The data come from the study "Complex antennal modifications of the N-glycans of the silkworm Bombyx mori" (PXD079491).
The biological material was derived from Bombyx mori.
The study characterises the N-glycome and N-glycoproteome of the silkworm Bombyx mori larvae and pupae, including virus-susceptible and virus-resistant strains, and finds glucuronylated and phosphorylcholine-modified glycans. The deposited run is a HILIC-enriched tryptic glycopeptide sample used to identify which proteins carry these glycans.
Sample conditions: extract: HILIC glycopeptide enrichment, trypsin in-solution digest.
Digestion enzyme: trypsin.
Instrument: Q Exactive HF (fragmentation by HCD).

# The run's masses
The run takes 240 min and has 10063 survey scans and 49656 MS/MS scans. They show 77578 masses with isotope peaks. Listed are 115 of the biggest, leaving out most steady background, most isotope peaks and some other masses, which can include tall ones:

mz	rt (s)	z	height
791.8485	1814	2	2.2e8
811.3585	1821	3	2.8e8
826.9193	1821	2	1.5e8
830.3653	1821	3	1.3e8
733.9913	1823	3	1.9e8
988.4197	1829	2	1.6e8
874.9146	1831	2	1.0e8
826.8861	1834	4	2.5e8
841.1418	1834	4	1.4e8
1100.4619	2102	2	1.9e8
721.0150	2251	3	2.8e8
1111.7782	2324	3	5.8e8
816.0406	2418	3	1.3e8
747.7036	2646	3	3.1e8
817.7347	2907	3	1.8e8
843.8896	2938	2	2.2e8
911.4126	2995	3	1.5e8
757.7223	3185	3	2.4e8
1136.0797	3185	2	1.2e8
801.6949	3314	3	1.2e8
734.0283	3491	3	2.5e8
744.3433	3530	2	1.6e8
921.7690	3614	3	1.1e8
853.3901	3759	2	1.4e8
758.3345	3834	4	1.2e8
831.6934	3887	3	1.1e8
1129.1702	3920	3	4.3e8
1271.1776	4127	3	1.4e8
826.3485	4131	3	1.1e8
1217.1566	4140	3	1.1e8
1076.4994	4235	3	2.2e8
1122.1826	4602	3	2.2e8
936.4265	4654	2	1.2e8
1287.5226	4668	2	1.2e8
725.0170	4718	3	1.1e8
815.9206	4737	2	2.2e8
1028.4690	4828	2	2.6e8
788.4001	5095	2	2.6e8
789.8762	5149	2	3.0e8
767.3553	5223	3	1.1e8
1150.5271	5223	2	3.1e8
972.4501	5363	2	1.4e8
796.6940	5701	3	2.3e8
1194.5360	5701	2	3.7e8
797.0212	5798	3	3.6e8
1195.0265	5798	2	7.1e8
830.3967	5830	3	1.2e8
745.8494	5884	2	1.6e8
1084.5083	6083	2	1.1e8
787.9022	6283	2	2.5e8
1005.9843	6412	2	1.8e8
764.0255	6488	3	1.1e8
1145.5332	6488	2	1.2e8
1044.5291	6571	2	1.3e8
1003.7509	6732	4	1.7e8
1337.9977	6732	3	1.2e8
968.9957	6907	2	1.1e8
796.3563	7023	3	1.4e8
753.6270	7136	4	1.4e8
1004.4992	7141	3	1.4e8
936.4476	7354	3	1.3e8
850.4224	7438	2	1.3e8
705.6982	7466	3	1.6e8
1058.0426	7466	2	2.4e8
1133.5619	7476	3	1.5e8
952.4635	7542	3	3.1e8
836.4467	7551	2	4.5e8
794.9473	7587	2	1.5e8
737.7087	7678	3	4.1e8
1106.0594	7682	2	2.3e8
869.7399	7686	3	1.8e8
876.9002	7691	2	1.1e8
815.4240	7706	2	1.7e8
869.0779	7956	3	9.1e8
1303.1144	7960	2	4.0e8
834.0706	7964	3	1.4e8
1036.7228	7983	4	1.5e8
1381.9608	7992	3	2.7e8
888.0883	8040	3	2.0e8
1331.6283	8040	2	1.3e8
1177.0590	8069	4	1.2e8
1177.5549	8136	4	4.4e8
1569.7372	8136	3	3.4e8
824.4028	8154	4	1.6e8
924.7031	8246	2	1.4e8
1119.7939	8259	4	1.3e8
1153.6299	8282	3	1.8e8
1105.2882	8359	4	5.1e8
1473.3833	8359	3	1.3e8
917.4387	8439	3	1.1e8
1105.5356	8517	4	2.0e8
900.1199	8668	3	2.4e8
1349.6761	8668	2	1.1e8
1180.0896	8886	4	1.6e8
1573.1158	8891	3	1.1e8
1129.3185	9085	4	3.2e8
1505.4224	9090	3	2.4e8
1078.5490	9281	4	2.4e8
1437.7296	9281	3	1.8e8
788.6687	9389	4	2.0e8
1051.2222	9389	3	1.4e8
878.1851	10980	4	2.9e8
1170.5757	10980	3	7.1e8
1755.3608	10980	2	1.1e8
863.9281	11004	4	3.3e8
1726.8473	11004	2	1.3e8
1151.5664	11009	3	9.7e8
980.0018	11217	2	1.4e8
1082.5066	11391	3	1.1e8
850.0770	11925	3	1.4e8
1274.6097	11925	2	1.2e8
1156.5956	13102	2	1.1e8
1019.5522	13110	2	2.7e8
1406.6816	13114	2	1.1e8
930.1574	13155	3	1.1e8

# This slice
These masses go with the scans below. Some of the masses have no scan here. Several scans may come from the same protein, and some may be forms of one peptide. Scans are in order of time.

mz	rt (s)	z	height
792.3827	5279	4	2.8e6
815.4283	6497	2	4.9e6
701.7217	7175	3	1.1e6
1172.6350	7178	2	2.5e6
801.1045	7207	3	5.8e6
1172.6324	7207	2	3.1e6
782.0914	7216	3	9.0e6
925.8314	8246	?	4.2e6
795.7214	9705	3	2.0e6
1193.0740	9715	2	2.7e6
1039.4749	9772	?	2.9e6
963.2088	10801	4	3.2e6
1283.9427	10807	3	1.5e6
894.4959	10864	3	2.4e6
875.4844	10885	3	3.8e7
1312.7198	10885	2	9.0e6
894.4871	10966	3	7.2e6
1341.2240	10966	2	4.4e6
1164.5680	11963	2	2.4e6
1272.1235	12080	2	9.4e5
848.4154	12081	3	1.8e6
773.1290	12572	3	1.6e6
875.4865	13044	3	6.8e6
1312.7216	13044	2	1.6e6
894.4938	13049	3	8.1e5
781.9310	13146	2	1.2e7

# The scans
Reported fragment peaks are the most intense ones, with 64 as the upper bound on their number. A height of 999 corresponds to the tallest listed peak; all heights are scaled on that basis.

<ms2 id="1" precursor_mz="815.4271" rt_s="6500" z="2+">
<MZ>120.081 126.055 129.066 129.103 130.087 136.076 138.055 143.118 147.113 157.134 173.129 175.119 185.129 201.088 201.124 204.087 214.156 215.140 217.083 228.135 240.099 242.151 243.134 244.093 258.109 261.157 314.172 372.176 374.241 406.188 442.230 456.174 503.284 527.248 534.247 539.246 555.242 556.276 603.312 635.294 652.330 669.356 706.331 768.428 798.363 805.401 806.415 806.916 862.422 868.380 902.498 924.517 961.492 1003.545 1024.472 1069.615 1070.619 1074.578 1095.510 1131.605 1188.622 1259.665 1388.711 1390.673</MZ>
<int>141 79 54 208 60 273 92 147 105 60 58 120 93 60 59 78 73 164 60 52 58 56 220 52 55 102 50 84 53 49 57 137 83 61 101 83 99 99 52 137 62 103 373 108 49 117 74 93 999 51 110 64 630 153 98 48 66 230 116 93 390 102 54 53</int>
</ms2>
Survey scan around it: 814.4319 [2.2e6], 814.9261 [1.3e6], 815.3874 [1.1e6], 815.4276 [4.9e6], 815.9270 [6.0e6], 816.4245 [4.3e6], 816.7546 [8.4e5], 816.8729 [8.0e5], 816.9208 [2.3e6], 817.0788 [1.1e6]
Call: IAEQNLVGVATGAAC[Carbamidomethyl]R, 0.99
Source protein: transketolase (692848, Q2F645)
Peak assignments: 862.422 = y9 | 961.492 = y10 | 1188.622 = y12 | 706.331 = y7 | 1074.578 = y11 | 635.294 = y6 | 175.119 = y1 | 805.401 = y8 | 768.428 = b7 | 669.356 = b6 | 534.247 = y5 | 556.276 = b5 | 806.916 = parent-NH3++ | 185.129 = b2 | 539.246 = b5-NH3 | 806.415 = parent-H2O++ | 924.517 = b9 | 652.330 = b6-NH3 | 201.088 = int AE | 157.134 = a2 | 240.099 = int EQ-H2O | 442.230 = b4 | 258.109 = int EQ | 129.066 = int GA | 228.135 = int NL | 314.172 = b3 | 406.188 = y3

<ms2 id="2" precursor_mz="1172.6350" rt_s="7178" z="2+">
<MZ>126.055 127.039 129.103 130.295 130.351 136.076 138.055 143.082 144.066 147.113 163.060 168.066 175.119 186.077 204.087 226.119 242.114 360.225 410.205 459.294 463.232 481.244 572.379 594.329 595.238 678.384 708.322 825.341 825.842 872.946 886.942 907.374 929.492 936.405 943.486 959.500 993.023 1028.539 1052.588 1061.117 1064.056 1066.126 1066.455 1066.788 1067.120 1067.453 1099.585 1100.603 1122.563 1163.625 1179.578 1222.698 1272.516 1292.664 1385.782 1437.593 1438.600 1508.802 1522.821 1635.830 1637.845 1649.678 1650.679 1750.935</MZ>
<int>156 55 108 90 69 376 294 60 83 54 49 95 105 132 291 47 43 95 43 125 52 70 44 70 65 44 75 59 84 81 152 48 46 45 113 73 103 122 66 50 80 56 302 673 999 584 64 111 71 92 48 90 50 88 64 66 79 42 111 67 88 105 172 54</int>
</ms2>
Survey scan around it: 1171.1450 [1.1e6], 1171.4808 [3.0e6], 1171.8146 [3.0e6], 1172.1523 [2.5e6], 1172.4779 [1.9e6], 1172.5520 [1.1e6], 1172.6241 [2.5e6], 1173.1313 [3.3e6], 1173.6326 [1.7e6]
Call: SGPPAALLDHYGISQQHIVAAAK, 0.99
Source protein: transketolase (692848, Q2F645)
Peak assignments: 136.076 = imm. Y | 886.942 = b17++ | 459.294 = y5 | 1028.539 = b20++ | 943.486 = b18++ | 1522.821 = y14 | 1100.603 = y21++ | 129.103 = y1-H2O | 993.023 = b19++ | 360.225 = y4 | 1163.625 = parent-H2O++ | 1222.698 = y12 | 1637.845 = y15 | 1292.664 = b13 | 1064.056 = b21++ | 959.500 = b10 | 1122.563 = b11 | 594.329 = b7 | 481.244 = b6 | 1635.830 = b16 | 1052.588 = y10 | 1099.585 = b22++ | 1750.935 = y16 | 147.113 = y1 | 463.232 = b6-H2O | 1179.578 = b12 | 572.379 = y6 | 242.114 = b3 | 410.205 = b5

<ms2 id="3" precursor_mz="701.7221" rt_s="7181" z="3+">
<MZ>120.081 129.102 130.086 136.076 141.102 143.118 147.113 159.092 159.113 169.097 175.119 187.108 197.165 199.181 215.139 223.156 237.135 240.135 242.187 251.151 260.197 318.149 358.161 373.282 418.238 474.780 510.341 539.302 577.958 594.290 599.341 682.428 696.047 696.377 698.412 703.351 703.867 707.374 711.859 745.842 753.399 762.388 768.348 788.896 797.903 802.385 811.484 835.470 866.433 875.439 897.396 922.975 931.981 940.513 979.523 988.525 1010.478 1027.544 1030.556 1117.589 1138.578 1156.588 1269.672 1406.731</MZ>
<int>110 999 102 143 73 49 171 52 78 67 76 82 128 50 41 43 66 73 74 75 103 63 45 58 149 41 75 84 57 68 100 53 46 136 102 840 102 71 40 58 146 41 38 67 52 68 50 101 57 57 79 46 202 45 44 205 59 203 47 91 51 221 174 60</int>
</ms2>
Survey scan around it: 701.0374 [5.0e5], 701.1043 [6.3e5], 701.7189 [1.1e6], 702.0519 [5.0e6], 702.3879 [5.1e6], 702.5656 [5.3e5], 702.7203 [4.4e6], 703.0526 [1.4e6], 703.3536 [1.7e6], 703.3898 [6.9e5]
Call: PAALLDHYGISQQHIVAAAK, 0.45
Source protein: transketolase (692848, Q2F645), if the peptide is right
Peak assignments: 129.102 = y1-H2O | 147.113 = y1 | 753.399 = y14-NH3++ | 136.076 = imm. Y | 130.086 = y1-NH3 | 141.102 = a2 | 240.135 = b3 | 169.097 = b2 | 1138.578 = b11 | 696.047 = parent-NH3+++

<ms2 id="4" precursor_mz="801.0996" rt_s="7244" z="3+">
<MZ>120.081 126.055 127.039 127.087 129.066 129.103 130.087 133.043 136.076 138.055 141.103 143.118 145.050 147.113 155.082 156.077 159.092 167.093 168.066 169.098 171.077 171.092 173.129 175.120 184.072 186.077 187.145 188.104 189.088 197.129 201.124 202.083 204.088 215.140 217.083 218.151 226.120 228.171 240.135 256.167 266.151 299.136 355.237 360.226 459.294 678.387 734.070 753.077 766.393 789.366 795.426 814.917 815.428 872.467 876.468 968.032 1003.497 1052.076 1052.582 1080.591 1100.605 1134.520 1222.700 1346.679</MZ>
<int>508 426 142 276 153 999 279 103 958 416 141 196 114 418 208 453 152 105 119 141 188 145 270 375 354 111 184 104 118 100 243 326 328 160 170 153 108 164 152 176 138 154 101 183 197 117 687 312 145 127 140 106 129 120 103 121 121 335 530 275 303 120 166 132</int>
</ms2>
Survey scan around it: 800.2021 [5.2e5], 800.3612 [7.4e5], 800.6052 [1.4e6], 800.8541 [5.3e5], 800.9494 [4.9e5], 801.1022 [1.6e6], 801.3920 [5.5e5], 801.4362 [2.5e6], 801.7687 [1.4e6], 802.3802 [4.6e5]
Call: [Carbamidomethyl]-SGPPAALLDHYGISQQHIVAAAK, 0.40
Source protein: transketolase (692848, Q2F645), if the peptide is right
Peak assignments: 129.103 = y1-H2O | 136.076 = imm. Y | 734.070 = y21+++ | 1052.582 = y10 | 147.113 = y1 | 184.072 = b2-H2O | 1052.076 = y20++ | 202.083 = b2 | 753.077 = y22+++ | 1100.605 = y21++ | 130.087 = y1-NH3 | 201.124 = y2-NH3 | 459.294 = y5 | 360.226 = y4 | 256.167 = int AAL | 1222.700 = y12 | 299.136 = b3 | 218.151 = y2 | 240.135 = int PAA | 795.426 = parent-NH3+++ | 266.151 = int PPA | 968.032 = y18++ | 355.237 = int IVAA

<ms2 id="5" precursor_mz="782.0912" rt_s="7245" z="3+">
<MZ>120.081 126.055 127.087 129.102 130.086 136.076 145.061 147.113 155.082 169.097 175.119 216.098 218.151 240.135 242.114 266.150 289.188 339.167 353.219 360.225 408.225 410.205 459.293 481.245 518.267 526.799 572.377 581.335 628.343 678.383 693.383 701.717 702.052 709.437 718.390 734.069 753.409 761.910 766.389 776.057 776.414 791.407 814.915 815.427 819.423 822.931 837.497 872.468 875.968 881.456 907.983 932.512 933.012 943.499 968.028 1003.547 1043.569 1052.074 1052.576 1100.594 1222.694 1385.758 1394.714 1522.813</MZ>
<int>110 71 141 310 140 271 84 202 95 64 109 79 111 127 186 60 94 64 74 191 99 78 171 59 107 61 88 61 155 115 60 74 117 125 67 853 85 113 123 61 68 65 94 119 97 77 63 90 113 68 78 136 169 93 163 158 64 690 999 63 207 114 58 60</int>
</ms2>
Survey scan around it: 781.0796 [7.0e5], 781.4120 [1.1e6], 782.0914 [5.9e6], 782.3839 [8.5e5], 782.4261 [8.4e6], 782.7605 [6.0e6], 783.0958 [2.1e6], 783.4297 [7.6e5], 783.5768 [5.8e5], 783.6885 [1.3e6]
Same neutral mass as scan 2, at another charge. The peaks in common include that scan's b6, y1, y4, y5, y6, y12, y14 and y21++.
Call: SGPPAALLDHYGISQQHIVAAAK, 0.99
Source protein: transketolase (692848, Q2F645)
Peak assignments: 1052.576 = y20++ 13C | 734.069 = y21+++ | 1052.074 = y20++ | 129.102 = y1-H2O | 136.076 = imm. Y | 1222.694 = y12 | 147.113 = y1 | 360.225 = y4 | 242.114 = b3 | 459.293 = y5 | 933.012 = y17++ 13C | 968.028 = y18++ | 1003.547 = y19++ | 127.087 = int GP-CO | 130.086 = y1-NH3 | 932.512 = y17++ | 240.135 = int PAA | 709.437 = y7 | 702.052 = y20+++ 13C | 1385.758 = y13 | 761.910 = y14++ | 875.968 = y16++ | 218.151 = y2 | 819.423 = y15++ | 155.082 = int GP | 289.188 = y3 | 572.377 = y6 | 145.061 = b2 | 216.098 = int SQ | 410.205 = b5 | 701.717 = y20+++ | 353.219 = int PAAL | 776.414 = parent-NH3+++ | 339.167 = b4 | 169.097 = int PA | 1043.569 = y20-NH3++ | 837.497 = y8 | 1100.594 = y21++ | 581.335 = int PAALLD | 526.799 = y10++ | 693.383 = y13++ | 266.150 = int PPA | 1522.813 = y14 | 481.245 = b6

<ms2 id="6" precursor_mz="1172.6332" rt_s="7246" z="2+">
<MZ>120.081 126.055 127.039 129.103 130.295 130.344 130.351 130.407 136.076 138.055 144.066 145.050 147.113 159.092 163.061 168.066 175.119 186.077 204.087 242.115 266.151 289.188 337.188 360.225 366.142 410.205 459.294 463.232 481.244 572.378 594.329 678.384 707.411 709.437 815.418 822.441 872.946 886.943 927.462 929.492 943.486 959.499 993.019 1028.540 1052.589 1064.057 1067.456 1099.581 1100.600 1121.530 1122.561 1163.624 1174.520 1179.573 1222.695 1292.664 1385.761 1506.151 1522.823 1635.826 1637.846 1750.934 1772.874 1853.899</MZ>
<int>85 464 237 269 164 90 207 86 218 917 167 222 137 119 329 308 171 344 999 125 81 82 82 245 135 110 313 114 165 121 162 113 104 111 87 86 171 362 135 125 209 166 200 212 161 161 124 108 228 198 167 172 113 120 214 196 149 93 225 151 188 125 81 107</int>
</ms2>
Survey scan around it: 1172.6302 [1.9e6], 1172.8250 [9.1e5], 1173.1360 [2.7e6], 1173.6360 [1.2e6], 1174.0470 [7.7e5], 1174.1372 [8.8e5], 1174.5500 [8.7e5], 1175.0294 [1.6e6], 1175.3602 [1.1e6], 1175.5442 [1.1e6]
The same neutral mass as scan 5, in a different charge state and at about the same time. Shared peaks include that scan's y4, y5, y6, y7, y12, y13, y14 and y21++.
Call: SGPPAALLDHYGISQQHIVAAAK, 0.99
Source protein: transketolase (692848, Q2F645)
Peak assignments: 886.943 = b17++ | 459.294 = y5 | 129.103 = y1-H2O | 360.225 = y4 | 1100.600 = y21++ | 1522.823 = y14 | 136.076 = imm. Y | 1222.695 = y12 | 1028.540 = b20++ | 943.486 = b18++ | 993.019 = b19++ | 1292.664 = b13 | 1637.846 = y15 | 1163.624 = parent-H2O++ | 1122.561 = b11 | 959.499 = b10 | 481.244 = b6 | 594.329 = b7 | 1064.057 = b21++ | 1052.589 = y10 | 1635.826 = b16 | 1385.761 = y13 | 147.113 = y1 | 242.115 = b3 | 1750.934 = y16 | 572.378 = y6 | 1179.573 = b12 | 463.232 = b6-H2O | 709.437 = y7 | 410.205 = b5 | 1099.581 = b22++ | 707.411 = b8 | 822.441 = b9 | 337.188 = int PPAA | 289.188 = y3 | 1772.874 = b17 | 266.151 = int PPA

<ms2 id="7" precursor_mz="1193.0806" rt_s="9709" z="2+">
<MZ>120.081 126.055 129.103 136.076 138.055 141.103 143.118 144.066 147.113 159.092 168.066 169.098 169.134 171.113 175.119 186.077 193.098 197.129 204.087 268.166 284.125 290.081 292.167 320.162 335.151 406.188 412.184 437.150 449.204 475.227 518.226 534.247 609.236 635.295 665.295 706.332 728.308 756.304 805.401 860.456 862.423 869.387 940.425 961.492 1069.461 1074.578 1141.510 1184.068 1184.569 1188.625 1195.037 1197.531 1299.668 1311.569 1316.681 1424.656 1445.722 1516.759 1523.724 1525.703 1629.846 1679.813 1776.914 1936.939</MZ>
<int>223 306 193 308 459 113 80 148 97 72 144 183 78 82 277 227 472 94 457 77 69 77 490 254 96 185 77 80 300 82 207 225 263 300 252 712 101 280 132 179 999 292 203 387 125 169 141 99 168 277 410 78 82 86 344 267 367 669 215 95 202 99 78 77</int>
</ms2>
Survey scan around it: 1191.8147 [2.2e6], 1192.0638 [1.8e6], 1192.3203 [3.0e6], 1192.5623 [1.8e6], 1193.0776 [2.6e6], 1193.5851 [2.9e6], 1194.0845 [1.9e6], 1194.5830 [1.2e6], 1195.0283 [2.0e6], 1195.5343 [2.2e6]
Against scan 1, this peptide measures about 755.31 Da heavier. Shared peaks include that scan's y5, y6, y7, y8, y9, y10, y11 and y12. Moved by the same mass: that scan's b2 to 940.425 (b7 here), b3 to 1069.461 (b8 here), b4 to 1197.531 (b9 here), b5 to 1311.569 (b10 here), b6 to 1424.656 (b11 here).
Call: [Carbamidomethyl]-YVEC[Carbamidomethyl]FIAEQNLVGVATGAAC[Carbamidomethyl]R, 0.70
Source protein: transketolase (692848, Q2F645), if the peptide is right
Peak assignments: 862.423 = y9 | 706.332 = y7 | 1516.759 = y15 | 292.167 = a2 | 193.098 = a1 | 961.492 = y10 | 1445.722 = y14 | 1316.681 = y13 | 136.076 = imm. Y | 449.204 = b3 | 635.295 = y6 | 869.387 = b6 | 756.304 = b5 | 175.119 = y1 | 1188.625 = y12 | 1424.656 = b11 | 609.236 = b4 | 320.162 = b2 | 534.247 = y5 | 120.081 = imm. F | 1523.724 = b12 | 940.425 = b7 | 1629.846 = y16 | 406.188 = y3 | 1074.578 = y11 | 1184.569 = parent-NH3++ | 805.401 = y8 | 1069.461 = b8 | 728.308 = a5 | 1679.813 = b14 | 1184.068 = parent-H2O++ | 335.151 = y2 | 1311.569 = b10 | 171.113 = int VA | 143.118 = int VA-CO | 437.150 = int EC[Carbamidomethyl]F | 1197.531 = b9 | 1776.914 = y17 | 1936.939 = y18 | 290.081 = int EC[Carbamidomethyl]

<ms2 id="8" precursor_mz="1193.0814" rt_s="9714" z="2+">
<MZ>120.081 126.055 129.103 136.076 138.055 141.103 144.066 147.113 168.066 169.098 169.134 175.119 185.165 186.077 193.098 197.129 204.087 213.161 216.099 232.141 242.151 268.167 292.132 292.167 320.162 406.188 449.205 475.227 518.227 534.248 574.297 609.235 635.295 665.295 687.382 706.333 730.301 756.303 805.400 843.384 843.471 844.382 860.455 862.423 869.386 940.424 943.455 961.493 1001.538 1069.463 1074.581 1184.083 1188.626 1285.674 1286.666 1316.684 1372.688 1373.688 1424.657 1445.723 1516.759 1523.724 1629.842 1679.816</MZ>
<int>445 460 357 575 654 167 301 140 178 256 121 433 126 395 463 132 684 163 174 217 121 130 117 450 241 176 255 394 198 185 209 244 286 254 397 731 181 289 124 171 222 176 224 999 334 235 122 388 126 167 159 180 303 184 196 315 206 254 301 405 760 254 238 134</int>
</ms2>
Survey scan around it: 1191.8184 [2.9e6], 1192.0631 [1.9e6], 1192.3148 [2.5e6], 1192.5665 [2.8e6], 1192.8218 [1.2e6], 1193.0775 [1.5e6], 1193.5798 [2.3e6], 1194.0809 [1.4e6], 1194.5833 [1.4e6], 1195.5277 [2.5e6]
Relative to scan 1, this peptide measures about 755.31 Da heavier. Shared peaks include that scan's y5, y6, y7, y8, y9, y10, y11 and y12. Shifted by that mass: that scan's b2 to 940.424 (b7 here), b3 to 1069.463 (b8 here), b6 to 1424.657 (b11 here), b7 to 1523.724 (b12 here), b9 to 1679.816 (b14 here).
Call: [Carbamidomethyl]-YVEC[Carbamidomethyl]FIAEQNLVGVATGAAC[Carbamidomethyl]R, 0.65
Source protein: transketolase (692848, Q2F645), if the peptide is right
Peak assignments: 862.423 = y9 | 1516.759 = y15 | 706.333 = y7 | 136.076 = imm. Y | 193.098 = a1 | 292.167 = a2 | 120.081 = imm. F | 175.119 = y1 | 1445.723 = y14 | 961.493 = y10 | 869.386 = b6 | 1316.684 = y13 | 1188.626 = y12 | 1424.657 = b11 | 756.303 = b5 | 635.295 = y6 | 449.205 = b3 | 1523.724 = b12 | 609.235 = b4 | 320.162 = b2 | 1629.842 = y16 | 940.424 = b7 | 534.248 = y5 | 406.188 = y3 | 1069.463 = b8 | 213.161 = int LV | 1074.581 = y11 | 1679.816 = b14 | 185.165 = int LV-CO | 805.400 = y8

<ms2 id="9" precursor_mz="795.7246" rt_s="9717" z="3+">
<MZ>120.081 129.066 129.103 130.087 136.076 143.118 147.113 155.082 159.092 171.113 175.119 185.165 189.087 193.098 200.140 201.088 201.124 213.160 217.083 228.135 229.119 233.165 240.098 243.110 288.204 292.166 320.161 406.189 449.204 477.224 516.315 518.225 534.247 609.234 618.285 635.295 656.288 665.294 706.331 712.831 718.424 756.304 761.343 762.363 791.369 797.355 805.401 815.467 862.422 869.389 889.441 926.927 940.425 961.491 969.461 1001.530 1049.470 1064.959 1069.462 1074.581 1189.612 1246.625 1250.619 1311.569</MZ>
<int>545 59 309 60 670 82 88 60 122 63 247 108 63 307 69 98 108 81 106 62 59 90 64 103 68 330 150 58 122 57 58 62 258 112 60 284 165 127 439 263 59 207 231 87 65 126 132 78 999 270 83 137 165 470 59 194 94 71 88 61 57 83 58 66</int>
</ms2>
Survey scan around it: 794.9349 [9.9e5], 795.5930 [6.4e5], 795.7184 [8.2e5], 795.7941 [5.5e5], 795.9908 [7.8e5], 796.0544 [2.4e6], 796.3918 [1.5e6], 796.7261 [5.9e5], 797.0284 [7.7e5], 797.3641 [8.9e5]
Relative to scan 1, the neutral mass is about 755.31 Da heavier. Shared peaks include that scan's y3, y5, y6, y7, y8, y9, y10 and y11. Shifted by that mass: scan 1's b2 to 940.425 (b7 here), b3 to 1069.462 (b8 here), b5 to 1311.569 (b10 here).
Call: [Carbamidomethyl]-YVEC[Carbamidomethyl]FIAEQNLVGVATGAAC[Carbamidomethyl]R, 0.65
Source protein: transketolase (692848, Q2F645), if the peptide is right
Peak assignments: 862.422 = y9 | 136.076 = imm. Y | 120.081 = imm. F | 961.491 = y10 | 706.331 = y7 | 292.166 = a2 | 193.098 = a1 | 635.295 = y6 | 869.389 = b6 | 534.247 = y5 | 175.119 = y1 | 756.304 = b5 | 940.425 = b7 | 320.161 = b2 | 805.401 = y8 | 449.204 = b3 | 609.234 = b4 | 185.165 = int LV-CO | 201.124 = int VE-CO | 243.110 = int QN | 201.088 = int AE | 1069.462 = b8 | 143.118 = int VA-CO | 213.160 = int LV | 200.140 = int NL-CO | 1311.569 = b10 | 171.113 = int VA | 228.135 = int NL | 1074.581 = y11 | 129.066 = int GA | 229.119 = int VE | 406.189 = y3 | 477.224 = y4

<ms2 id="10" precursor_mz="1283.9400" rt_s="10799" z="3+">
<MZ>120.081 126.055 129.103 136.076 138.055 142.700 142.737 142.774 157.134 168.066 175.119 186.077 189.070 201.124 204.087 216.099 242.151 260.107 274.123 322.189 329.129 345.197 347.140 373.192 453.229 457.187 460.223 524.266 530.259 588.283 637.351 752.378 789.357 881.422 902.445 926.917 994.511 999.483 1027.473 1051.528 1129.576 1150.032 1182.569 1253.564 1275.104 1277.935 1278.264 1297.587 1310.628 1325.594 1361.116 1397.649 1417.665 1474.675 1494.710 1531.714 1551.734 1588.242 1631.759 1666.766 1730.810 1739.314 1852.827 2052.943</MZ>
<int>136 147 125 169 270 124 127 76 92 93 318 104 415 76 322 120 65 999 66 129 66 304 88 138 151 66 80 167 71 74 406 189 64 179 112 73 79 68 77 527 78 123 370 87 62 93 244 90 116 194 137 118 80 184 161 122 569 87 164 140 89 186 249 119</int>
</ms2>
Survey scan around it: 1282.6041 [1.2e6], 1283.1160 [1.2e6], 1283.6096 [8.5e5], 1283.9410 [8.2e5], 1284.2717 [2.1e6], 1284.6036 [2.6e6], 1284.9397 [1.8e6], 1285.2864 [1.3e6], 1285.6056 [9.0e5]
Call: MGAISQSNINLAGSHC[Carbamidomethyl]GVSIGEDGPSQMGLEDLAMFR, 0.99
Source protein: transketolase (692848, Q2F645)
Peak assignments: 260.107 = b3 | 1551.734 = y14 | 1051.528 = y9 | 189.070 = b2 | 637.351 = y5 | 1182.569 = y10 | 175.119 = y1 | 345.197 = a4 | 1852.827 = y17 | 1278.264 = parent-NH3+++ | 1325.594 = y25++ | 752.378 = y6 | 1739.314 = y33++ | 1474.675 = y28++ | 881.422 = y7 | 524.266 = y4 | 1631.759 = y31++ | 1494.710 = y13 | 453.229 = y3 | 1666.766 = y15 | 373.192 = b4 | 1361.116 = y26++ | 120.081 = imm. F | 322.189 = y2 | 1150.032 = b23++ | 216.099 = int SQ | 2052.943 = y19 | 1397.649 = y12 | 1310.628 = y11 | 902.445 = b9 | 1277.935 = parent-H2O+++ | 347.140 = int SQM | 1253.564 = y23++ | 1588.242 = y30++ | 1417.665 = y27++ | 460.223 = b5 | 994.511 = y8 | 1129.576 = b11 | 201.124 = int IS | 588.283 = b6 | 926.917 = y17++ | 999.483 = b20++ | 329.129 = int SQM-H2O | 242.151 = int GAI | 789.357 = b8

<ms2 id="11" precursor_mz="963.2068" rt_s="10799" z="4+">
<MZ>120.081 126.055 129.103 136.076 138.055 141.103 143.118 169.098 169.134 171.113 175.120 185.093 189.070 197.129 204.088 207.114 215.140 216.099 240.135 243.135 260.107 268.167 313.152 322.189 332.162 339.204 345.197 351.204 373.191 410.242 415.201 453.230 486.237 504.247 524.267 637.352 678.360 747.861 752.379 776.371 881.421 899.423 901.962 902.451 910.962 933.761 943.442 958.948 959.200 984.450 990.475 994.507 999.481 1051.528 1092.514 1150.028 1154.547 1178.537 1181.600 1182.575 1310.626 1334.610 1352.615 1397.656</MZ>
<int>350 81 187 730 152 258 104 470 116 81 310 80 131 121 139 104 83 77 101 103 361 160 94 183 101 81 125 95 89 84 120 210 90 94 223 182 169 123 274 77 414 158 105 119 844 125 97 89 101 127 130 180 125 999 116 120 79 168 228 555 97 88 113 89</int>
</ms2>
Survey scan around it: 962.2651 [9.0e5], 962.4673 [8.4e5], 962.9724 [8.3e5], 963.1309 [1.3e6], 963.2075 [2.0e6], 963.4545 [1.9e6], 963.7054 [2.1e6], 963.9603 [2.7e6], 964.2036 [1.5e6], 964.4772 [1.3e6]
Same neutral mass as scan 10, at another charge and at about the same time. Shared peaks include scan 10's y5, y6, y7, y8, y9, y10, y11 and y12.
Call: MGAISQSNINLAGSHC[Carbamidomethyl]GVSIGEDGPSQMGLEDLAMFR, 0.99
Source protein: transketolase (692848, Q2F645)
Peak assignments: 1051.528 = y9 | 1182.575 = y10 | 881.421 = y7 | 260.107 = b3 | 120.081 = imm. F | 175.120 = y1 | 752.379 = y6 | 524.267 = y4 | 453.230 = y3 | 322.189 = y2 | 637.352 = y5 | 994.507 = y8 | 1178.537 = b24++ | 899.423 = b18++ | 189.070 = b2 | 990.475 = b20-H2O++ | 345.197 = a4 | 999.481 = b20++ | 747.861 = y13++ | 1150.028 = b23++ | 902.451 = b9 | 1092.514 = b22++ | 143.118 = int IG-CO | 243.135 = int LE | 959.200 = parent-NH3++++ 13C | 1310.626 = y11 | 313.152 = int PSQ | 373.191 = b4 | 958.948 = parent-NH3++++ | 1397.656 = y12 | 1334.610 = b27++ | 215.140 = int LE-CO | 171.113 = int IG | 185.093 = int PS | 776.371 = y14++ | 216.099 = int SQ

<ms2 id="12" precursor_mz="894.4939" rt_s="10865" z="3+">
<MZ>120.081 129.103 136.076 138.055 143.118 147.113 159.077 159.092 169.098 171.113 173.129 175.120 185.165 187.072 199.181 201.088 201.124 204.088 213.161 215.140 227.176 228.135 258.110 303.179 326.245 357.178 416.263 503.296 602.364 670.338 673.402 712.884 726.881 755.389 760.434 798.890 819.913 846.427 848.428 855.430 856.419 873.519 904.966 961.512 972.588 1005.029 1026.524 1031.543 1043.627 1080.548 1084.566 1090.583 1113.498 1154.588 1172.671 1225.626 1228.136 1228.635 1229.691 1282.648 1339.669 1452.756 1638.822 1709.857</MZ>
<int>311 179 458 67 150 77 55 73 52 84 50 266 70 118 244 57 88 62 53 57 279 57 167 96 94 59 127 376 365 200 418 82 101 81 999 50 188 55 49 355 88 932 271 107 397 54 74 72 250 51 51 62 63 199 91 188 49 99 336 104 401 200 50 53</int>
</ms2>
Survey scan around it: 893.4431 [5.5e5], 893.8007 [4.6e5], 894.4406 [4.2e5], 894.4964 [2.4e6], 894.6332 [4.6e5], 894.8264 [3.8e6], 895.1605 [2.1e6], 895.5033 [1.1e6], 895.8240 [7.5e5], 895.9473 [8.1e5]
Call: ILVVEDH[Carbamidomethyl]YQAGGIGEAVLSAVSLQR, 0.55 / ILVVED[Carbamidomethyl]HYQAGGIGEAVLSAVSLQR, 0.10 / ILVVE[Carbamidomethyl]DHYQAGGIGEAVLSAVSLQR, 0.10
These differ only in where the modification sits.
Source protein: transketolase (692848, Q2F645), if the peptide is right
Peak assignments (best match): 760.434 = y7 | 873.519 = y8 | 136.076 = imm. Y | 673.402 = y6 | 1339.669 = b12 | 972.588 = y9 | 503.296 = y4 | 602.364 = y5 | 855.430 = b16++ | 1229.691 = y12 | 227.176 = b2 | 904.966 = b17++ | 175.120 = y1 | 1043.627 = y10 | 199.181 = a2 | 1452.756 = b13 | 670.338 = b12++ | 1154.588 = b9 | 819.913 = b15++ | 1225.626 = b10 | 258.110 = int GEA | 143.118 = int GI-CO | 416.263 = y3 | 187.072 = int GE | 961.512 = b18++ | 1282.648 = b11 | 726.881 = b13++ | 1228.635 = y23++ 13C | 303.179 = y2 | 326.245 = b3 | 1172.671 = y11 | 201.124 = int LS | 171.113 = int GI | 755.389 = b14++ | 1026.524 = b8 | 1031.543 = b20-H2O++ | 185.165 = int LV-CO | 357.178 = int GIGE | 201.088 = int EA | 228.135 = int GGI | 846.427 = b16-H2O++ | 159.077 = int SA | 1005.029 = b19++ | 1709.857 = b16 | 213.161 = int LV | 1638.822 = b15 | 173.129 = int LS-CO | 1228.136 = y23++

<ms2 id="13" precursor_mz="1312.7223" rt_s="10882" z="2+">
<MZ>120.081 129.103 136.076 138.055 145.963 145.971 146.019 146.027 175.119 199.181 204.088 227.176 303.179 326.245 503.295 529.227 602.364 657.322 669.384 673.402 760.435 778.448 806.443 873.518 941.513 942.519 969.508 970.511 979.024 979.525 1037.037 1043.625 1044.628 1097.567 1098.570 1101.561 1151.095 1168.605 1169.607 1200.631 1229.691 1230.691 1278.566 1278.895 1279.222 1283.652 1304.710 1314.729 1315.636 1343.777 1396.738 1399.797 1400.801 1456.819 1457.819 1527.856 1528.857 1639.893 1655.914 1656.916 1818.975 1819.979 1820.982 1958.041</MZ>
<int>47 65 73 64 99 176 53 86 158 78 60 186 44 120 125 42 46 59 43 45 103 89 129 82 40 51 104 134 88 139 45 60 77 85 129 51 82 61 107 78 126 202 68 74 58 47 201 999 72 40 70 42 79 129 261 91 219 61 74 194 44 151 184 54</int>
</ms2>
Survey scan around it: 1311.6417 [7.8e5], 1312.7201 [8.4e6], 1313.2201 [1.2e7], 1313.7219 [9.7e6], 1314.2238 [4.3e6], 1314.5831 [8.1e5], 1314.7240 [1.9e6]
Call: ILVVEDHYQAGGIGEAVLSAVSLQR, 0.99
Source protein: transketolase (692848, Q2F645)
Peak assignments: 227.176 = b2 | 175.119 = y1 | 806.443 = b7 | 1456.819 = y15 | 1229.691 = y12 | 503.295 = y4 | 326.245 = b3 | 969.508 = b8 | 760.435 = y7 | 1527.856 = y16 | 778.448 = a7 | 1097.567 = b9 | 873.518 = y8 | 199.181 = a2 | 1044.628 = y10 13C | 1655.914 = y17 | 136.076 = imm. Y | 1168.605 = b10 | 1043.625 = y10 | 602.364 = y5 | 673.402 = y6 | 1818.975 = y18 | 303.179 = y2 | 669.384 = b6 | 1399.797 = y14 | 941.513 = a8

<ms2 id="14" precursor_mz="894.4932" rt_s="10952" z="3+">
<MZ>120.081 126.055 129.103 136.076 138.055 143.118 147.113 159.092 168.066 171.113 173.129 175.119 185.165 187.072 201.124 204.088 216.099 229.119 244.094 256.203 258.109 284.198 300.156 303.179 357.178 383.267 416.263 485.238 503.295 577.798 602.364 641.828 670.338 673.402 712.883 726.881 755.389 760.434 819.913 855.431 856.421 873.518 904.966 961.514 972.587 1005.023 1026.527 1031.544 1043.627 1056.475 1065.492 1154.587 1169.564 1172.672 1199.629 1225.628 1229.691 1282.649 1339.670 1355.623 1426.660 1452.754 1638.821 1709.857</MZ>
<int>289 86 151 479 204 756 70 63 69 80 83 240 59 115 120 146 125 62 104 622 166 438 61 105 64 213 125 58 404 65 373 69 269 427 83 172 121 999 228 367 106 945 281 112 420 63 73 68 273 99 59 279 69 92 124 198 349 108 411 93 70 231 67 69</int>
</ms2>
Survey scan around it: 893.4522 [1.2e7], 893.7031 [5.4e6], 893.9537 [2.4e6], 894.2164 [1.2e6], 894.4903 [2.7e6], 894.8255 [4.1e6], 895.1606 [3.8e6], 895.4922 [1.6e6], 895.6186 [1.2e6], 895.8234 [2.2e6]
Call: unassigned

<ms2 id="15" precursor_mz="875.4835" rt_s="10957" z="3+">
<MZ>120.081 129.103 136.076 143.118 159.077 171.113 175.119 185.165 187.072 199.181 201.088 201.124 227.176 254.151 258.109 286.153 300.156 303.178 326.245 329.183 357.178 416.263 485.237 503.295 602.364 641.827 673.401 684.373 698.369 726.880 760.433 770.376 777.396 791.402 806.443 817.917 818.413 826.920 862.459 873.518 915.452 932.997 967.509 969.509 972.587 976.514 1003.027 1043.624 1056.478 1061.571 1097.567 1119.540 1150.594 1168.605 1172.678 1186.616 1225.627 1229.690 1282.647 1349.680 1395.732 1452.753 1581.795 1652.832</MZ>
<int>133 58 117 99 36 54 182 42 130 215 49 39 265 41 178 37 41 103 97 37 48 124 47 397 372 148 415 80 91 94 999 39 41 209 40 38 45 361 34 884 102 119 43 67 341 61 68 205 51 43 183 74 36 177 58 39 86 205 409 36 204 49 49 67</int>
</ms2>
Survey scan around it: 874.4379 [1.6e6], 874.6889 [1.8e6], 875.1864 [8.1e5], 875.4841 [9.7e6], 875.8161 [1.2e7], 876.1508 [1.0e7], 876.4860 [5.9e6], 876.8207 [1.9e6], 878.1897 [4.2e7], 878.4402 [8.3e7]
The same neutral mass as scan 13, in a different charge state. Recurring here: scan 13's y2, y4, y5, y6, y7, y8, y10 and y12.
Call: ILVVEDHYQAGGIGEAVLSAVSLQR, 0.99
Source protein: transketolase (692848, Q2F645)
Peak assignments: 760.433 = y7 | 873.518 = y8 | 673.401 = y6 | 1282.647 = b12 | 503.295 = y4 | 602.364 = y5 | 826.920 = b16++ | 972.587 = y9 | 227.176 = b2 | 199.181 = a2 | 791.402 = b15++ | 1229.690 = y12 | 1043.624 = y10 | 1395.732 = b13 | 1097.567 = b9 | 175.119 = y1 | 258.109 = int GEA | 1168.605 = b10 | 641.827 = b12++ | 187.072 = int GE | 416.263 = y3 | 932.997 = b18++ | 136.076 = imm. Y | 303.178 = y2 | 143.118 = int GI-CO | 326.245 = b3 | 726.880 = b14++ | 698.369 = b13++ | 1225.627 = b11 | 1003.027 = b20-H2O++ | 969.509 = b8 | 1652.832 = b16 | 976.514 = b19++ | 171.113 = int GI | 1581.795 = b15 | 1452.753 = b14 | 201.088 = int EA | 357.178 = int GIGE | 818.413 = b16-NH3++ | 967.509 = b19-H2O++ | 1061.571 = b21++ | 300.156 = int IGE | 806.443 = b7 | 201.124 = int LS | 817.917 = b16-H2O++ | 329.183 = int SLQ | 286.153 = y2-NH3 | 159.077 = int SA | 1150.594 = b10-H2O

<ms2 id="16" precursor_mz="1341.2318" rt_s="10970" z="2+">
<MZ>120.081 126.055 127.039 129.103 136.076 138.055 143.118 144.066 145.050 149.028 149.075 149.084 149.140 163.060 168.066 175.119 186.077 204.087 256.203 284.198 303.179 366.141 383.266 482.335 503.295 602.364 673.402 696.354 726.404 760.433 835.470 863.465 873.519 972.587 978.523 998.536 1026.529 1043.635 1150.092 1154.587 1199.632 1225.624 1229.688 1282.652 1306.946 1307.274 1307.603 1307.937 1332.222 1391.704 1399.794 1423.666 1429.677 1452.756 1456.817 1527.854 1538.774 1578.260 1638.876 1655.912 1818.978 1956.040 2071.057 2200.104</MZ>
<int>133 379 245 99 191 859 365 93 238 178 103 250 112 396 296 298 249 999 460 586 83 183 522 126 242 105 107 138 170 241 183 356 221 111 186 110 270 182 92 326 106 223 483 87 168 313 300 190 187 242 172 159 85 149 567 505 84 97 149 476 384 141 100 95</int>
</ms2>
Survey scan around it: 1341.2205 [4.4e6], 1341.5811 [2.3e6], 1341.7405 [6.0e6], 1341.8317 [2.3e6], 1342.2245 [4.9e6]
Relative to scan 13, the neutral mass is about 57.02 Da heavier. Recurring here: that scan's y7, y8, y12, y14, y15, y16, y17 and y18. Moved by the same mass: scan 13's b2 to 284.198, b3 to 383.266, b6 to 726.404, b7 to 863.465, b8 to 1026.529.
Call: [Carbamidomethyl]-ILVVEDHYQAGGIGEAVLSAVSLQR, 0.60
Source protein: transketolase (692848, Q2F645), if the peptide is right
Peak assignments: 284.198 = b2 | 1456.817 = y15 | 383.266 = b3 | 1527.854 = y16 | 1229.688 = y12 | 1655.912 = y17 | 256.203 = a2 | 1818.978 = y18 | 143.118 = a1 | 863.465 = b7 | 1154.587 = b9 | 175.119 = y1 | 1026.529 = b8 | 503.295 = y4 | 760.433 = y7 | 1225.624 = b10 | 873.519 = y8 | 136.076 = imm. Y | 1332.222 = parent-H2O++ | 978.523 = y19++ | 835.470 = a7 | 1399.794 = y14 | 726.404 = b6 | 1638.876 = y17-NH3 | 1452.756 = b13 | 1956.040 = y19 | 482.335 = b4 | 972.587 = y9 | 998.536 = a8 | 673.402 = y6 | 1199.632 = y23++ | 602.364 = y5 | 2071.057 = y20 | 2200.104 = y21 | 1150.092 = y22++ | 1282.652 = b11 | 303.179 = y2

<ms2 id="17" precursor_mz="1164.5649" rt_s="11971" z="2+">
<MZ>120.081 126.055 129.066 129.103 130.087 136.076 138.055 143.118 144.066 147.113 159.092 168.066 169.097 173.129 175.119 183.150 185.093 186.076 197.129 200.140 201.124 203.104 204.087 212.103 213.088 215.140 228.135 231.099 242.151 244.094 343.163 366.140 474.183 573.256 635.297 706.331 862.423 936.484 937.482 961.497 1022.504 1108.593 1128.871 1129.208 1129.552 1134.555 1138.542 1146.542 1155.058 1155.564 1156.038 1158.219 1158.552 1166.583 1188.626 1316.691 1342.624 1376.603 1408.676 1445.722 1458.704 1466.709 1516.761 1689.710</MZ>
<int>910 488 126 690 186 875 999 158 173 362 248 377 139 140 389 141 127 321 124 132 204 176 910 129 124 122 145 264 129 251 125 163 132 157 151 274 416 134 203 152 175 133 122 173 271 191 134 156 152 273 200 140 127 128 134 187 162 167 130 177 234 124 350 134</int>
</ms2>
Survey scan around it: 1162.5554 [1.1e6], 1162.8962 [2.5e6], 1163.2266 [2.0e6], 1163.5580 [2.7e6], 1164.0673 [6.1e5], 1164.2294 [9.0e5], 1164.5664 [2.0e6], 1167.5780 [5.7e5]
Against scan 1, the neutral mass is about 698.28 Da heavier. Shared peaks include that scan's y1, y6, y7, y9, y10 and y12. Shifted by that mass: scan 1's b7 to 1466.709 (b12 here).
Call: YVEC[Carbamidomethyl]FIAEQNLVGVATGAAC[Carbamidomethyl]R, 0.90
Source protein: transketolase (692848, Q2F645)
Peak assignments: 120.081 = imm. F | 136.076 = imm. Y | 862.423 = y9 | 175.119 = y1 | 1516.761 = y15 | 706.331 = y7 | 1155.564 = parent-H2O++ | 1156.038 = parent-NH3++ | 1316.691 = y13 | 1445.722 = y14 | 961.497 = y10 | 635.297 = y6 | 228.135 = int GVA | 1188.626 = y12 | 1466.709 = b12

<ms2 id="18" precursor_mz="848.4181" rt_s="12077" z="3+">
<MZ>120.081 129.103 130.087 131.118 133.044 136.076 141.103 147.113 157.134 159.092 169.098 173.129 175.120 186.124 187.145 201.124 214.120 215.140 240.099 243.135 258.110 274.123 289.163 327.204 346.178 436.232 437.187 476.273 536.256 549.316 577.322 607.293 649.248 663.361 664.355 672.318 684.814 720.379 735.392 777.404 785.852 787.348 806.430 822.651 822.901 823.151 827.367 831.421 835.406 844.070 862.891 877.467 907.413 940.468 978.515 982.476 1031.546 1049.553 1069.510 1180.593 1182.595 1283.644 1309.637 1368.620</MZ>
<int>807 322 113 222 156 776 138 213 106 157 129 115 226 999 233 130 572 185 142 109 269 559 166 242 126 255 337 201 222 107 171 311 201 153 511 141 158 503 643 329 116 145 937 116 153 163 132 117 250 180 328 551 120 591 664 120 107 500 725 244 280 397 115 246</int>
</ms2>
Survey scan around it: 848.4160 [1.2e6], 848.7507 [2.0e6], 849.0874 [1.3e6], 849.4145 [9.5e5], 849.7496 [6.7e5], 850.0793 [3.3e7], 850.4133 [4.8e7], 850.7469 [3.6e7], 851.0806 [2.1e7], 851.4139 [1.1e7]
Call: NVLSEEDLC[Carbamidomethyl]SITIEYNNLFNR, 0.99
Source protein: phytanoyl-CoA dioxygenase (A0A8R1WG15)
Peak assignments: 186.124 = a2 | 120.081 = imm. F | 136.076 = imm. Y | 1069.510 = y8 | 940.468 = y7 | 214.120 = b2 | 1283.644 = y10 | 777.404 = y6 | 1182.595 = y9 | 436.232 = y3 | 327.204 = b3 | 175.120 = y1 | 289.163 = y2 | 133.044 = imm. C(cam) | 663.361 = y5 | 787.348 = b7 | 672.318 = b6 | 549.316 = y4

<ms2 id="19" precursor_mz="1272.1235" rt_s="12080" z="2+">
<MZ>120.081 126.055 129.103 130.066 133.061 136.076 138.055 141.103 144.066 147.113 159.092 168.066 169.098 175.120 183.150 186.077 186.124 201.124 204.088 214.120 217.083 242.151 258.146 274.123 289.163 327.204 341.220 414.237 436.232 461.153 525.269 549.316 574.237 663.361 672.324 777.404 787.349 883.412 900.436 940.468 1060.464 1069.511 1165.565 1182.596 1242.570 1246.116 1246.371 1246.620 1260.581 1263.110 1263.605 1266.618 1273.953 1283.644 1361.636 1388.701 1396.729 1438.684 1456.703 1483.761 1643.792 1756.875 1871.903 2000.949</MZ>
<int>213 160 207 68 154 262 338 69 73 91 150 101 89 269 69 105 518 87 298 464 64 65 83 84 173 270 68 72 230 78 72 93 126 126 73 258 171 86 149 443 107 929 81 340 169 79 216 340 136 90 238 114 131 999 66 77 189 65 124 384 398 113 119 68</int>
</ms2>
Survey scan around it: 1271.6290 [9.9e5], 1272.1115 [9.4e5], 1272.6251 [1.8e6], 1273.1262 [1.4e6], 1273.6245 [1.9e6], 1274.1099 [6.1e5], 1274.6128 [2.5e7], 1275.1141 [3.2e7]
The same neutral mass as scan 18, in a different charge state and at about the same time. Recurring here: scan 18's y3, y4, y5, y6, y7, y8, y9 and y10.
Call: NVLSEEDLC[Carbamidomethyl]SITIEYNNLFNR, 0.99
Source protein: phytanoyl-CoA dioxygenase (A0A8R1WG15)
Peak assignments: 1283.644 = y10 | 1069.511 = y8 | 186.124 = a2 | 214.120 = b2 | 940.468 = y7 | 1643.792 = y13 | 1483.761 = y12 | 1182.596 = y9 | 327.204 = b3 | 175.120 = y1 | 136.076 = imm. Y | 777.404 = y6 | 1263.605 = parent-NH3++ | 436.232 = y3 | 120.081 = imm. F | 1396.729 = y11 | 289.163 = y2 | 787.349 = b7 | 1242.570 = b11-H2O | 900.436 = b8 | 1260.581 = b11 | 663.361 = y5 | 1456.703 = b13-H2O | 1871.903 = y15 | 1266.618 = y10-NH3 | 1756.875 = y14 | 1060.464 = b9 | 549.316 = y4 | 1263.110 = parent-H2O++ | 201.124 = int LS | 883.412 = b8-NH3 | 274.123 = int LC[Carbamidomethyl] | 1165.565 = y19++ | 461.153 = int SEED | 672.324 = b6 | 525.269 = b5-H2O | 414.237 = b4 | 2000.949 = y16 | 1361.636 = b12 | 217.083 = int SE

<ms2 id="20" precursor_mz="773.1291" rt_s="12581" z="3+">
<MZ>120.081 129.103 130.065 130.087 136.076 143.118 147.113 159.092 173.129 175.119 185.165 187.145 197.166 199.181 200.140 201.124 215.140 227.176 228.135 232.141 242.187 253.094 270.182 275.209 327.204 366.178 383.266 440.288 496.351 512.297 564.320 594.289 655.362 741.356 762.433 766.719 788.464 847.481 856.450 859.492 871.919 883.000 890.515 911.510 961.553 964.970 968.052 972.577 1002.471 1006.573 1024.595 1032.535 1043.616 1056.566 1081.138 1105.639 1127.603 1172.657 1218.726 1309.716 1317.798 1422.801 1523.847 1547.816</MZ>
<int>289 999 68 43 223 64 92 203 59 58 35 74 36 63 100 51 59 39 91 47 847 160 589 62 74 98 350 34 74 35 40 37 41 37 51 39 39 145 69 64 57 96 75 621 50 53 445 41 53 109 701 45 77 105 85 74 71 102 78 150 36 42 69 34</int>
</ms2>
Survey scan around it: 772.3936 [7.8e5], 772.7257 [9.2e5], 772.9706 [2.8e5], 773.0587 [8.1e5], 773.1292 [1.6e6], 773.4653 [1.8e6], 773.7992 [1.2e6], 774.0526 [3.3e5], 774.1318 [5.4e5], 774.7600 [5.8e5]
Call: [Carbamidomethyl]-VLLIGAGITLHEALAAAEELKK, 0.75
Source protein: transketolase (692848, Q2F645), if the peptide is right
Peak assignments: 129.103 = a1 | 242.187 = a2 | 1024.595 = y20++ | 911.510 = y18++ | 270.182 = b2 | 968.052 = y19++ | 383.266 = b3 | 1309.716 = y12 | 847.481 = y16++ | 1172.657 = y11 | 883.000 = y17++ | 147.113 = y1 | 1081.138 = y21++ | 1043.616 = y10 | 496.351 = b4 | 187.145 = int IT-CO | 327.204 = int ALAA | 1523.847 = y14 | 859.492 = y8 | 199.181 = int LL-CO | 275.209 = y2 | 215.140 = int IT | 762.433 = y14++ | 130.087 = y1-NH3 | 1422.801 = y13 | 655.362 = y12++ | 972.577 = y9 | 227.176 = int LL

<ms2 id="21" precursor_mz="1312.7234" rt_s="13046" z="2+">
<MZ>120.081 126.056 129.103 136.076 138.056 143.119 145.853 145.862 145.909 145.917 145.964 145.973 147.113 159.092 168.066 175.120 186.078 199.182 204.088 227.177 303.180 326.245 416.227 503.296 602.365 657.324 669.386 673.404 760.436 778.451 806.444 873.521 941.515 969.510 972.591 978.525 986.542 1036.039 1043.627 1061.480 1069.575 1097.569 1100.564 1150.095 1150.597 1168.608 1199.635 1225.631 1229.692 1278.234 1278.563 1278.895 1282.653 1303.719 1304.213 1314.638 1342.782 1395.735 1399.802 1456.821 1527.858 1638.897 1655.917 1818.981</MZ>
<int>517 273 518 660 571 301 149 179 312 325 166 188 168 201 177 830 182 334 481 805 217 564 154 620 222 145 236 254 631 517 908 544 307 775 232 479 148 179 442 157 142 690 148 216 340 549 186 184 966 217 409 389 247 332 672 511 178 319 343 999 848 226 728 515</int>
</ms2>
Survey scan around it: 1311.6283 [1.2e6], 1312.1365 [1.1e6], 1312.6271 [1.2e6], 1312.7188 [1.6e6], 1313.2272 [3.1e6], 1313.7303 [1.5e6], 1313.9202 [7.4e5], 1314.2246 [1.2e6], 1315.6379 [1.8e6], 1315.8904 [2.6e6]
Same precursor as scan 13, but 36 min later. Shared peaks include that scan's y8, y10, y12, y14, y15, y16, y17 and y18.
Call: ILVVEDHYQAGGIGEAVLSAVSLQR, 0.99
Source protein: transketolase (692848, Q2F645)
Peak assignments: 1456.821 = y15 | 1229.692 = y12 | 806.444 = b7 | 1527.858 = y16 | 175.120 = y1 | 227.177 = b2 | 969.510 = b8 | 1655.917 = y17 | 1097.569 = b9 | 1304.213 = parent-NH3++ | 136.076 = imm. Y | 760.436 = y7 | 503.296 = y4 | 326.245 = b3 | 1168.608 = b10 | 873.521 = y8 | 778.451 = a7 | 1818.981 = y18 | 978.525 = y19++ | 1043.627 = y10 | 1399.802 = y14 | 1150.597 = b10-H2O | 199.182 = a2 | 1303.719 = parent-H2O++ | 1395.735 = b13 | 941.515 = a8 | 673.404 = y6 | 1282.653 = b12 | 669.386 = b6 | 972.591 = y9 | 1638.897 = y17-NH3 | 602.365 = y5 | 303.180 = y2 | 1150.095 = y22++ | 1199.635 = y23++ | 1225.631 = b11 | 1036.039 = y20++ | 1342.782 = y13 | 1100.564 = y21++ | 1069.575 = a9

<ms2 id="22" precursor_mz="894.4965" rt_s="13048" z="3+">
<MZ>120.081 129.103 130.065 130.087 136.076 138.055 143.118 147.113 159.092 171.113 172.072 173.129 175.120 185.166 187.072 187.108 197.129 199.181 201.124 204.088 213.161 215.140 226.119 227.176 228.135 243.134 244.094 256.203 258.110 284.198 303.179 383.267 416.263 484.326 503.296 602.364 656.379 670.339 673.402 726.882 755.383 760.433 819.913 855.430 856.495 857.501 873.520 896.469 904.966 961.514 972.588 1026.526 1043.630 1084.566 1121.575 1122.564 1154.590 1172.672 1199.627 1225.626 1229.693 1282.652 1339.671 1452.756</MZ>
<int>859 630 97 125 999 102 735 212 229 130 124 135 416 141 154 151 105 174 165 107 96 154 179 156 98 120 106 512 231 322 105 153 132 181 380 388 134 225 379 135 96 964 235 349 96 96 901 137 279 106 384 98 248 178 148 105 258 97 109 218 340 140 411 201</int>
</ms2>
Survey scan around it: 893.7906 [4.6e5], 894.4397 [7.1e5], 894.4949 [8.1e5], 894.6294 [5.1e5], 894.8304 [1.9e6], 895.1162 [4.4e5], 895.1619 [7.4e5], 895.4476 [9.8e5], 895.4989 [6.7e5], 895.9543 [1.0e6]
Call: [Carbamidomethyl]-ILVVEDHYQAGGIGEAVLSAVSLQR, 0.30
Source protein: transketolase (692848, Q2F645), if the peptide is right
Peak assignments: 136.076 = imm. Y | 760.433 = y7 | 873.520 = y8 | 143.118 = a1 | 256.203 = a2 | 175.120 = y1 | 1339.671 = b12 | 602.364 = y5 | 972.588 = y9 | 503.296 = y4 | 673.402 = y6 | 855.430 = b16++ | 1229.693 = y12 | 284.198 = b2 | 904.966 = b17++ | 1154.590 = b9 | 1043.630 = y10 | 819.913 = b15++ | 258.110 = int GEA | 670.339 = b12++ | 1225.626 = b10 | 1452.756 = b13 | 201.124 = int LS | 187.072 = int GE | 383.267 = b3 | 187.108 = int VS | 185.166 = int LV-CO | 1282.652 = b11 | 726.882 = b13++ | 173.129 = int LS-CO | 656.379 = y6-NH3 | 416.263 = y3 | 171.113 = b1 | 1199.627 = y23++ | 961.514 = b18++ | 303.179 = y2 | 228.135 = int GGI | 1026.526 = b8 | 1172.672 = y11 | 213.161 = int LV | 856.495 = y8-NH3 | 857.501 = y8-NH3 13C

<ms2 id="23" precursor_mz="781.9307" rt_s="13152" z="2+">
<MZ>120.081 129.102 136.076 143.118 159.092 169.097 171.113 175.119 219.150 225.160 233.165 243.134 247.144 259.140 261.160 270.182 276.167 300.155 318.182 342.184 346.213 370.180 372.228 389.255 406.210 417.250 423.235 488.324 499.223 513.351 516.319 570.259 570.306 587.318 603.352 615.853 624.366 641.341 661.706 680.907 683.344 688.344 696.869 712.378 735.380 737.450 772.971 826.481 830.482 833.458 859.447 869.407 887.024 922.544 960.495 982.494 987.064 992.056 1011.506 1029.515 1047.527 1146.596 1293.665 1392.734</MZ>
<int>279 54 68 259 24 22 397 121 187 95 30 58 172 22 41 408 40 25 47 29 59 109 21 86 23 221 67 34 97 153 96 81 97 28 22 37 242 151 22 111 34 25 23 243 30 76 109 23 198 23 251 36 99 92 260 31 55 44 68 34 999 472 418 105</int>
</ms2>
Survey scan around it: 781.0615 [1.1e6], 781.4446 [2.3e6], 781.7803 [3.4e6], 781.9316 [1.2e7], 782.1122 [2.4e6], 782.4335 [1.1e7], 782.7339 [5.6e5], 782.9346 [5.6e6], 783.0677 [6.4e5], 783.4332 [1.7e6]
Call: AVVFVSTFAAFFTR, 0.99
Source protein: transketolase (692848, Q2F645)
Peak assignments: 1047.527 = y9 | 1146.596 = y10 | 1293.665 = y11 | 270.182 = b3 | 171.113 = b2 | 120.081 = imm. F | 960.495 = y8 | 143.118 = a2 | 859.447 = y7 | 712.378 = y6 | 417.250 = b4 | 219.150 = int VF-CO | 247.144 = int VF | 641.341 = y5 | 175.119 = y1 | 1392.734 = y12 | 570.306 = y4 | 516.319 = b5 | 389.255 = a4 | 423.235 = y3 | 346.213 = int VVF | 276.167 = y2 | 488.324 = a5 | 1029.515 = y9-H2O | 406.210 = y3-NH3 | 833.458 = b8-H2O | 696.869 = y12++ | 603.352 = b6 | 259.140 = y2-NH3

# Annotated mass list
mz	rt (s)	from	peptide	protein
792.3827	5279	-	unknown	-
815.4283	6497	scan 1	IAEQNLVGVATGAAC[Carbamidomethyl]R	transketolase (Q2F645)
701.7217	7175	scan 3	PAALLDHYGISQQHIVAAAK (only a guess)	transketolase (Q2F645), if the peptide is right
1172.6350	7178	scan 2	SGPPAALLDHYGISQQHIVAAAK	transketolase (Q2F645)
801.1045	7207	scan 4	[Carbamidomethyl]-SGPPAALLDHYGISQQHIVAAAK (only a guess)	transketolase (Q2F645), if the peptide is right
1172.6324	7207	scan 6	SGPPAALLDHYGISQQHIVAAAK	transketolase (Q2F645)
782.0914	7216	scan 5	SGPPAALLDHYGISQQHIVAAAK	transketolase (Q2F645)
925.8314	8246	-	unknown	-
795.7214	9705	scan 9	[Carbamidomethyl]-YVEC[Carbamidomethyl]FIAEQNLVGVATGAAC[Carbamidomethyl]R (uncertain)	transketolase (Q2F645), if the peptide is right
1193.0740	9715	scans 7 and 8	[Carbamidomethyl]-YVEC[Carbamidomethyl]FIAEQNLVGVATGAAC[Carbamidomethyl]R (uncertain)	transketolase (Q2F645), if the peptide is right
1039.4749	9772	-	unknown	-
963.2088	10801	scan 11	MGAISQSNINLAGSHC[Carbamidomethyl]GVSIGEDGPSQMGLEDLAMFR	transketolase (Q2F645)
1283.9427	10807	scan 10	MGAISQSNINLAGSHC[Carbamidomethyl]GVSIGEDGPSQMGLEDLAMFR	transketolase (Q2F645)
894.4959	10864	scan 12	ILVVEDH[Carbamidomethyl]YQAGGIGEAVLSAVSLQR (uncertain)	transketolase (Q2F645), if the peptide is right
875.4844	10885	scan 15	ILVVEDHYQAGGIGEAVLSAVSLQR	transketolase (Q2F645)
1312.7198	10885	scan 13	ILVVEDHYQAGGIGEAVLSAVSLQR	transketolase (Q2F645)
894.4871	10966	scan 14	unknown	-
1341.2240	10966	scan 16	[Carbamidomethyl]-ILVVEDHYQAGGIGEAVLSAVSLQR (uncertain)	transketolase (Q2F645), if the peptide is right
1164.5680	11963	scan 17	YVEC[Carbamidomethyl]FIAEQNLVGVATGAAC[Carbamidomethyl]R	transketolase (Q2F645)
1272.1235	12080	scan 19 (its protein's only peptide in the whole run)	NVLSEEDLC[Carbamidomethyl]SITIEYNNLFNR	phytanoyl-CoA dioxygenase (A0A8R1WG15) (rests on one peptide)
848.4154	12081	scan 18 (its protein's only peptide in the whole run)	NVLSEEDLC[Carbamidomethyl]SITIEYNNLFNR	phytanoyl-CoA dioxygenase (A0A8R1WG15) (rests on one peptide)
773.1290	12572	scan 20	[Carbamidomethyl]-VLLIGAGITLHEALAAAEELKK (uncertain)	transketolase (Q2F645), if the peptide is right
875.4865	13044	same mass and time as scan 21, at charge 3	ILVVEDHYQAGGIGEAVLSAVSLQR	transketolase (Q2F645)
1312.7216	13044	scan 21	ILVVEDHYQAGGIGEAVLSAVSLQR	transketolase (Q2F645)
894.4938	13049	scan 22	[Carbamidomethyl]-ILVVEDHYQAGGIGEAVLSAVSLQR (only a guess)	transketolase (Q2F645), if the peptide is right
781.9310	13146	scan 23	AVVFVSTFAAFFTR	transketolase (Q2F645)

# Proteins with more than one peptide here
- Scans 1, 2, 5, 6, 10, 11, 13, 15, 17, 21 and 23: 6 peptides of transketolase (692848, Q2F645). These scans cover residues 359-379, 382-395, 402-438, 556-580 and 595-617 of its 622 residues. Scans 3, 4, 7, 8, 9, 12, 16, 20 and 22 may belong here too.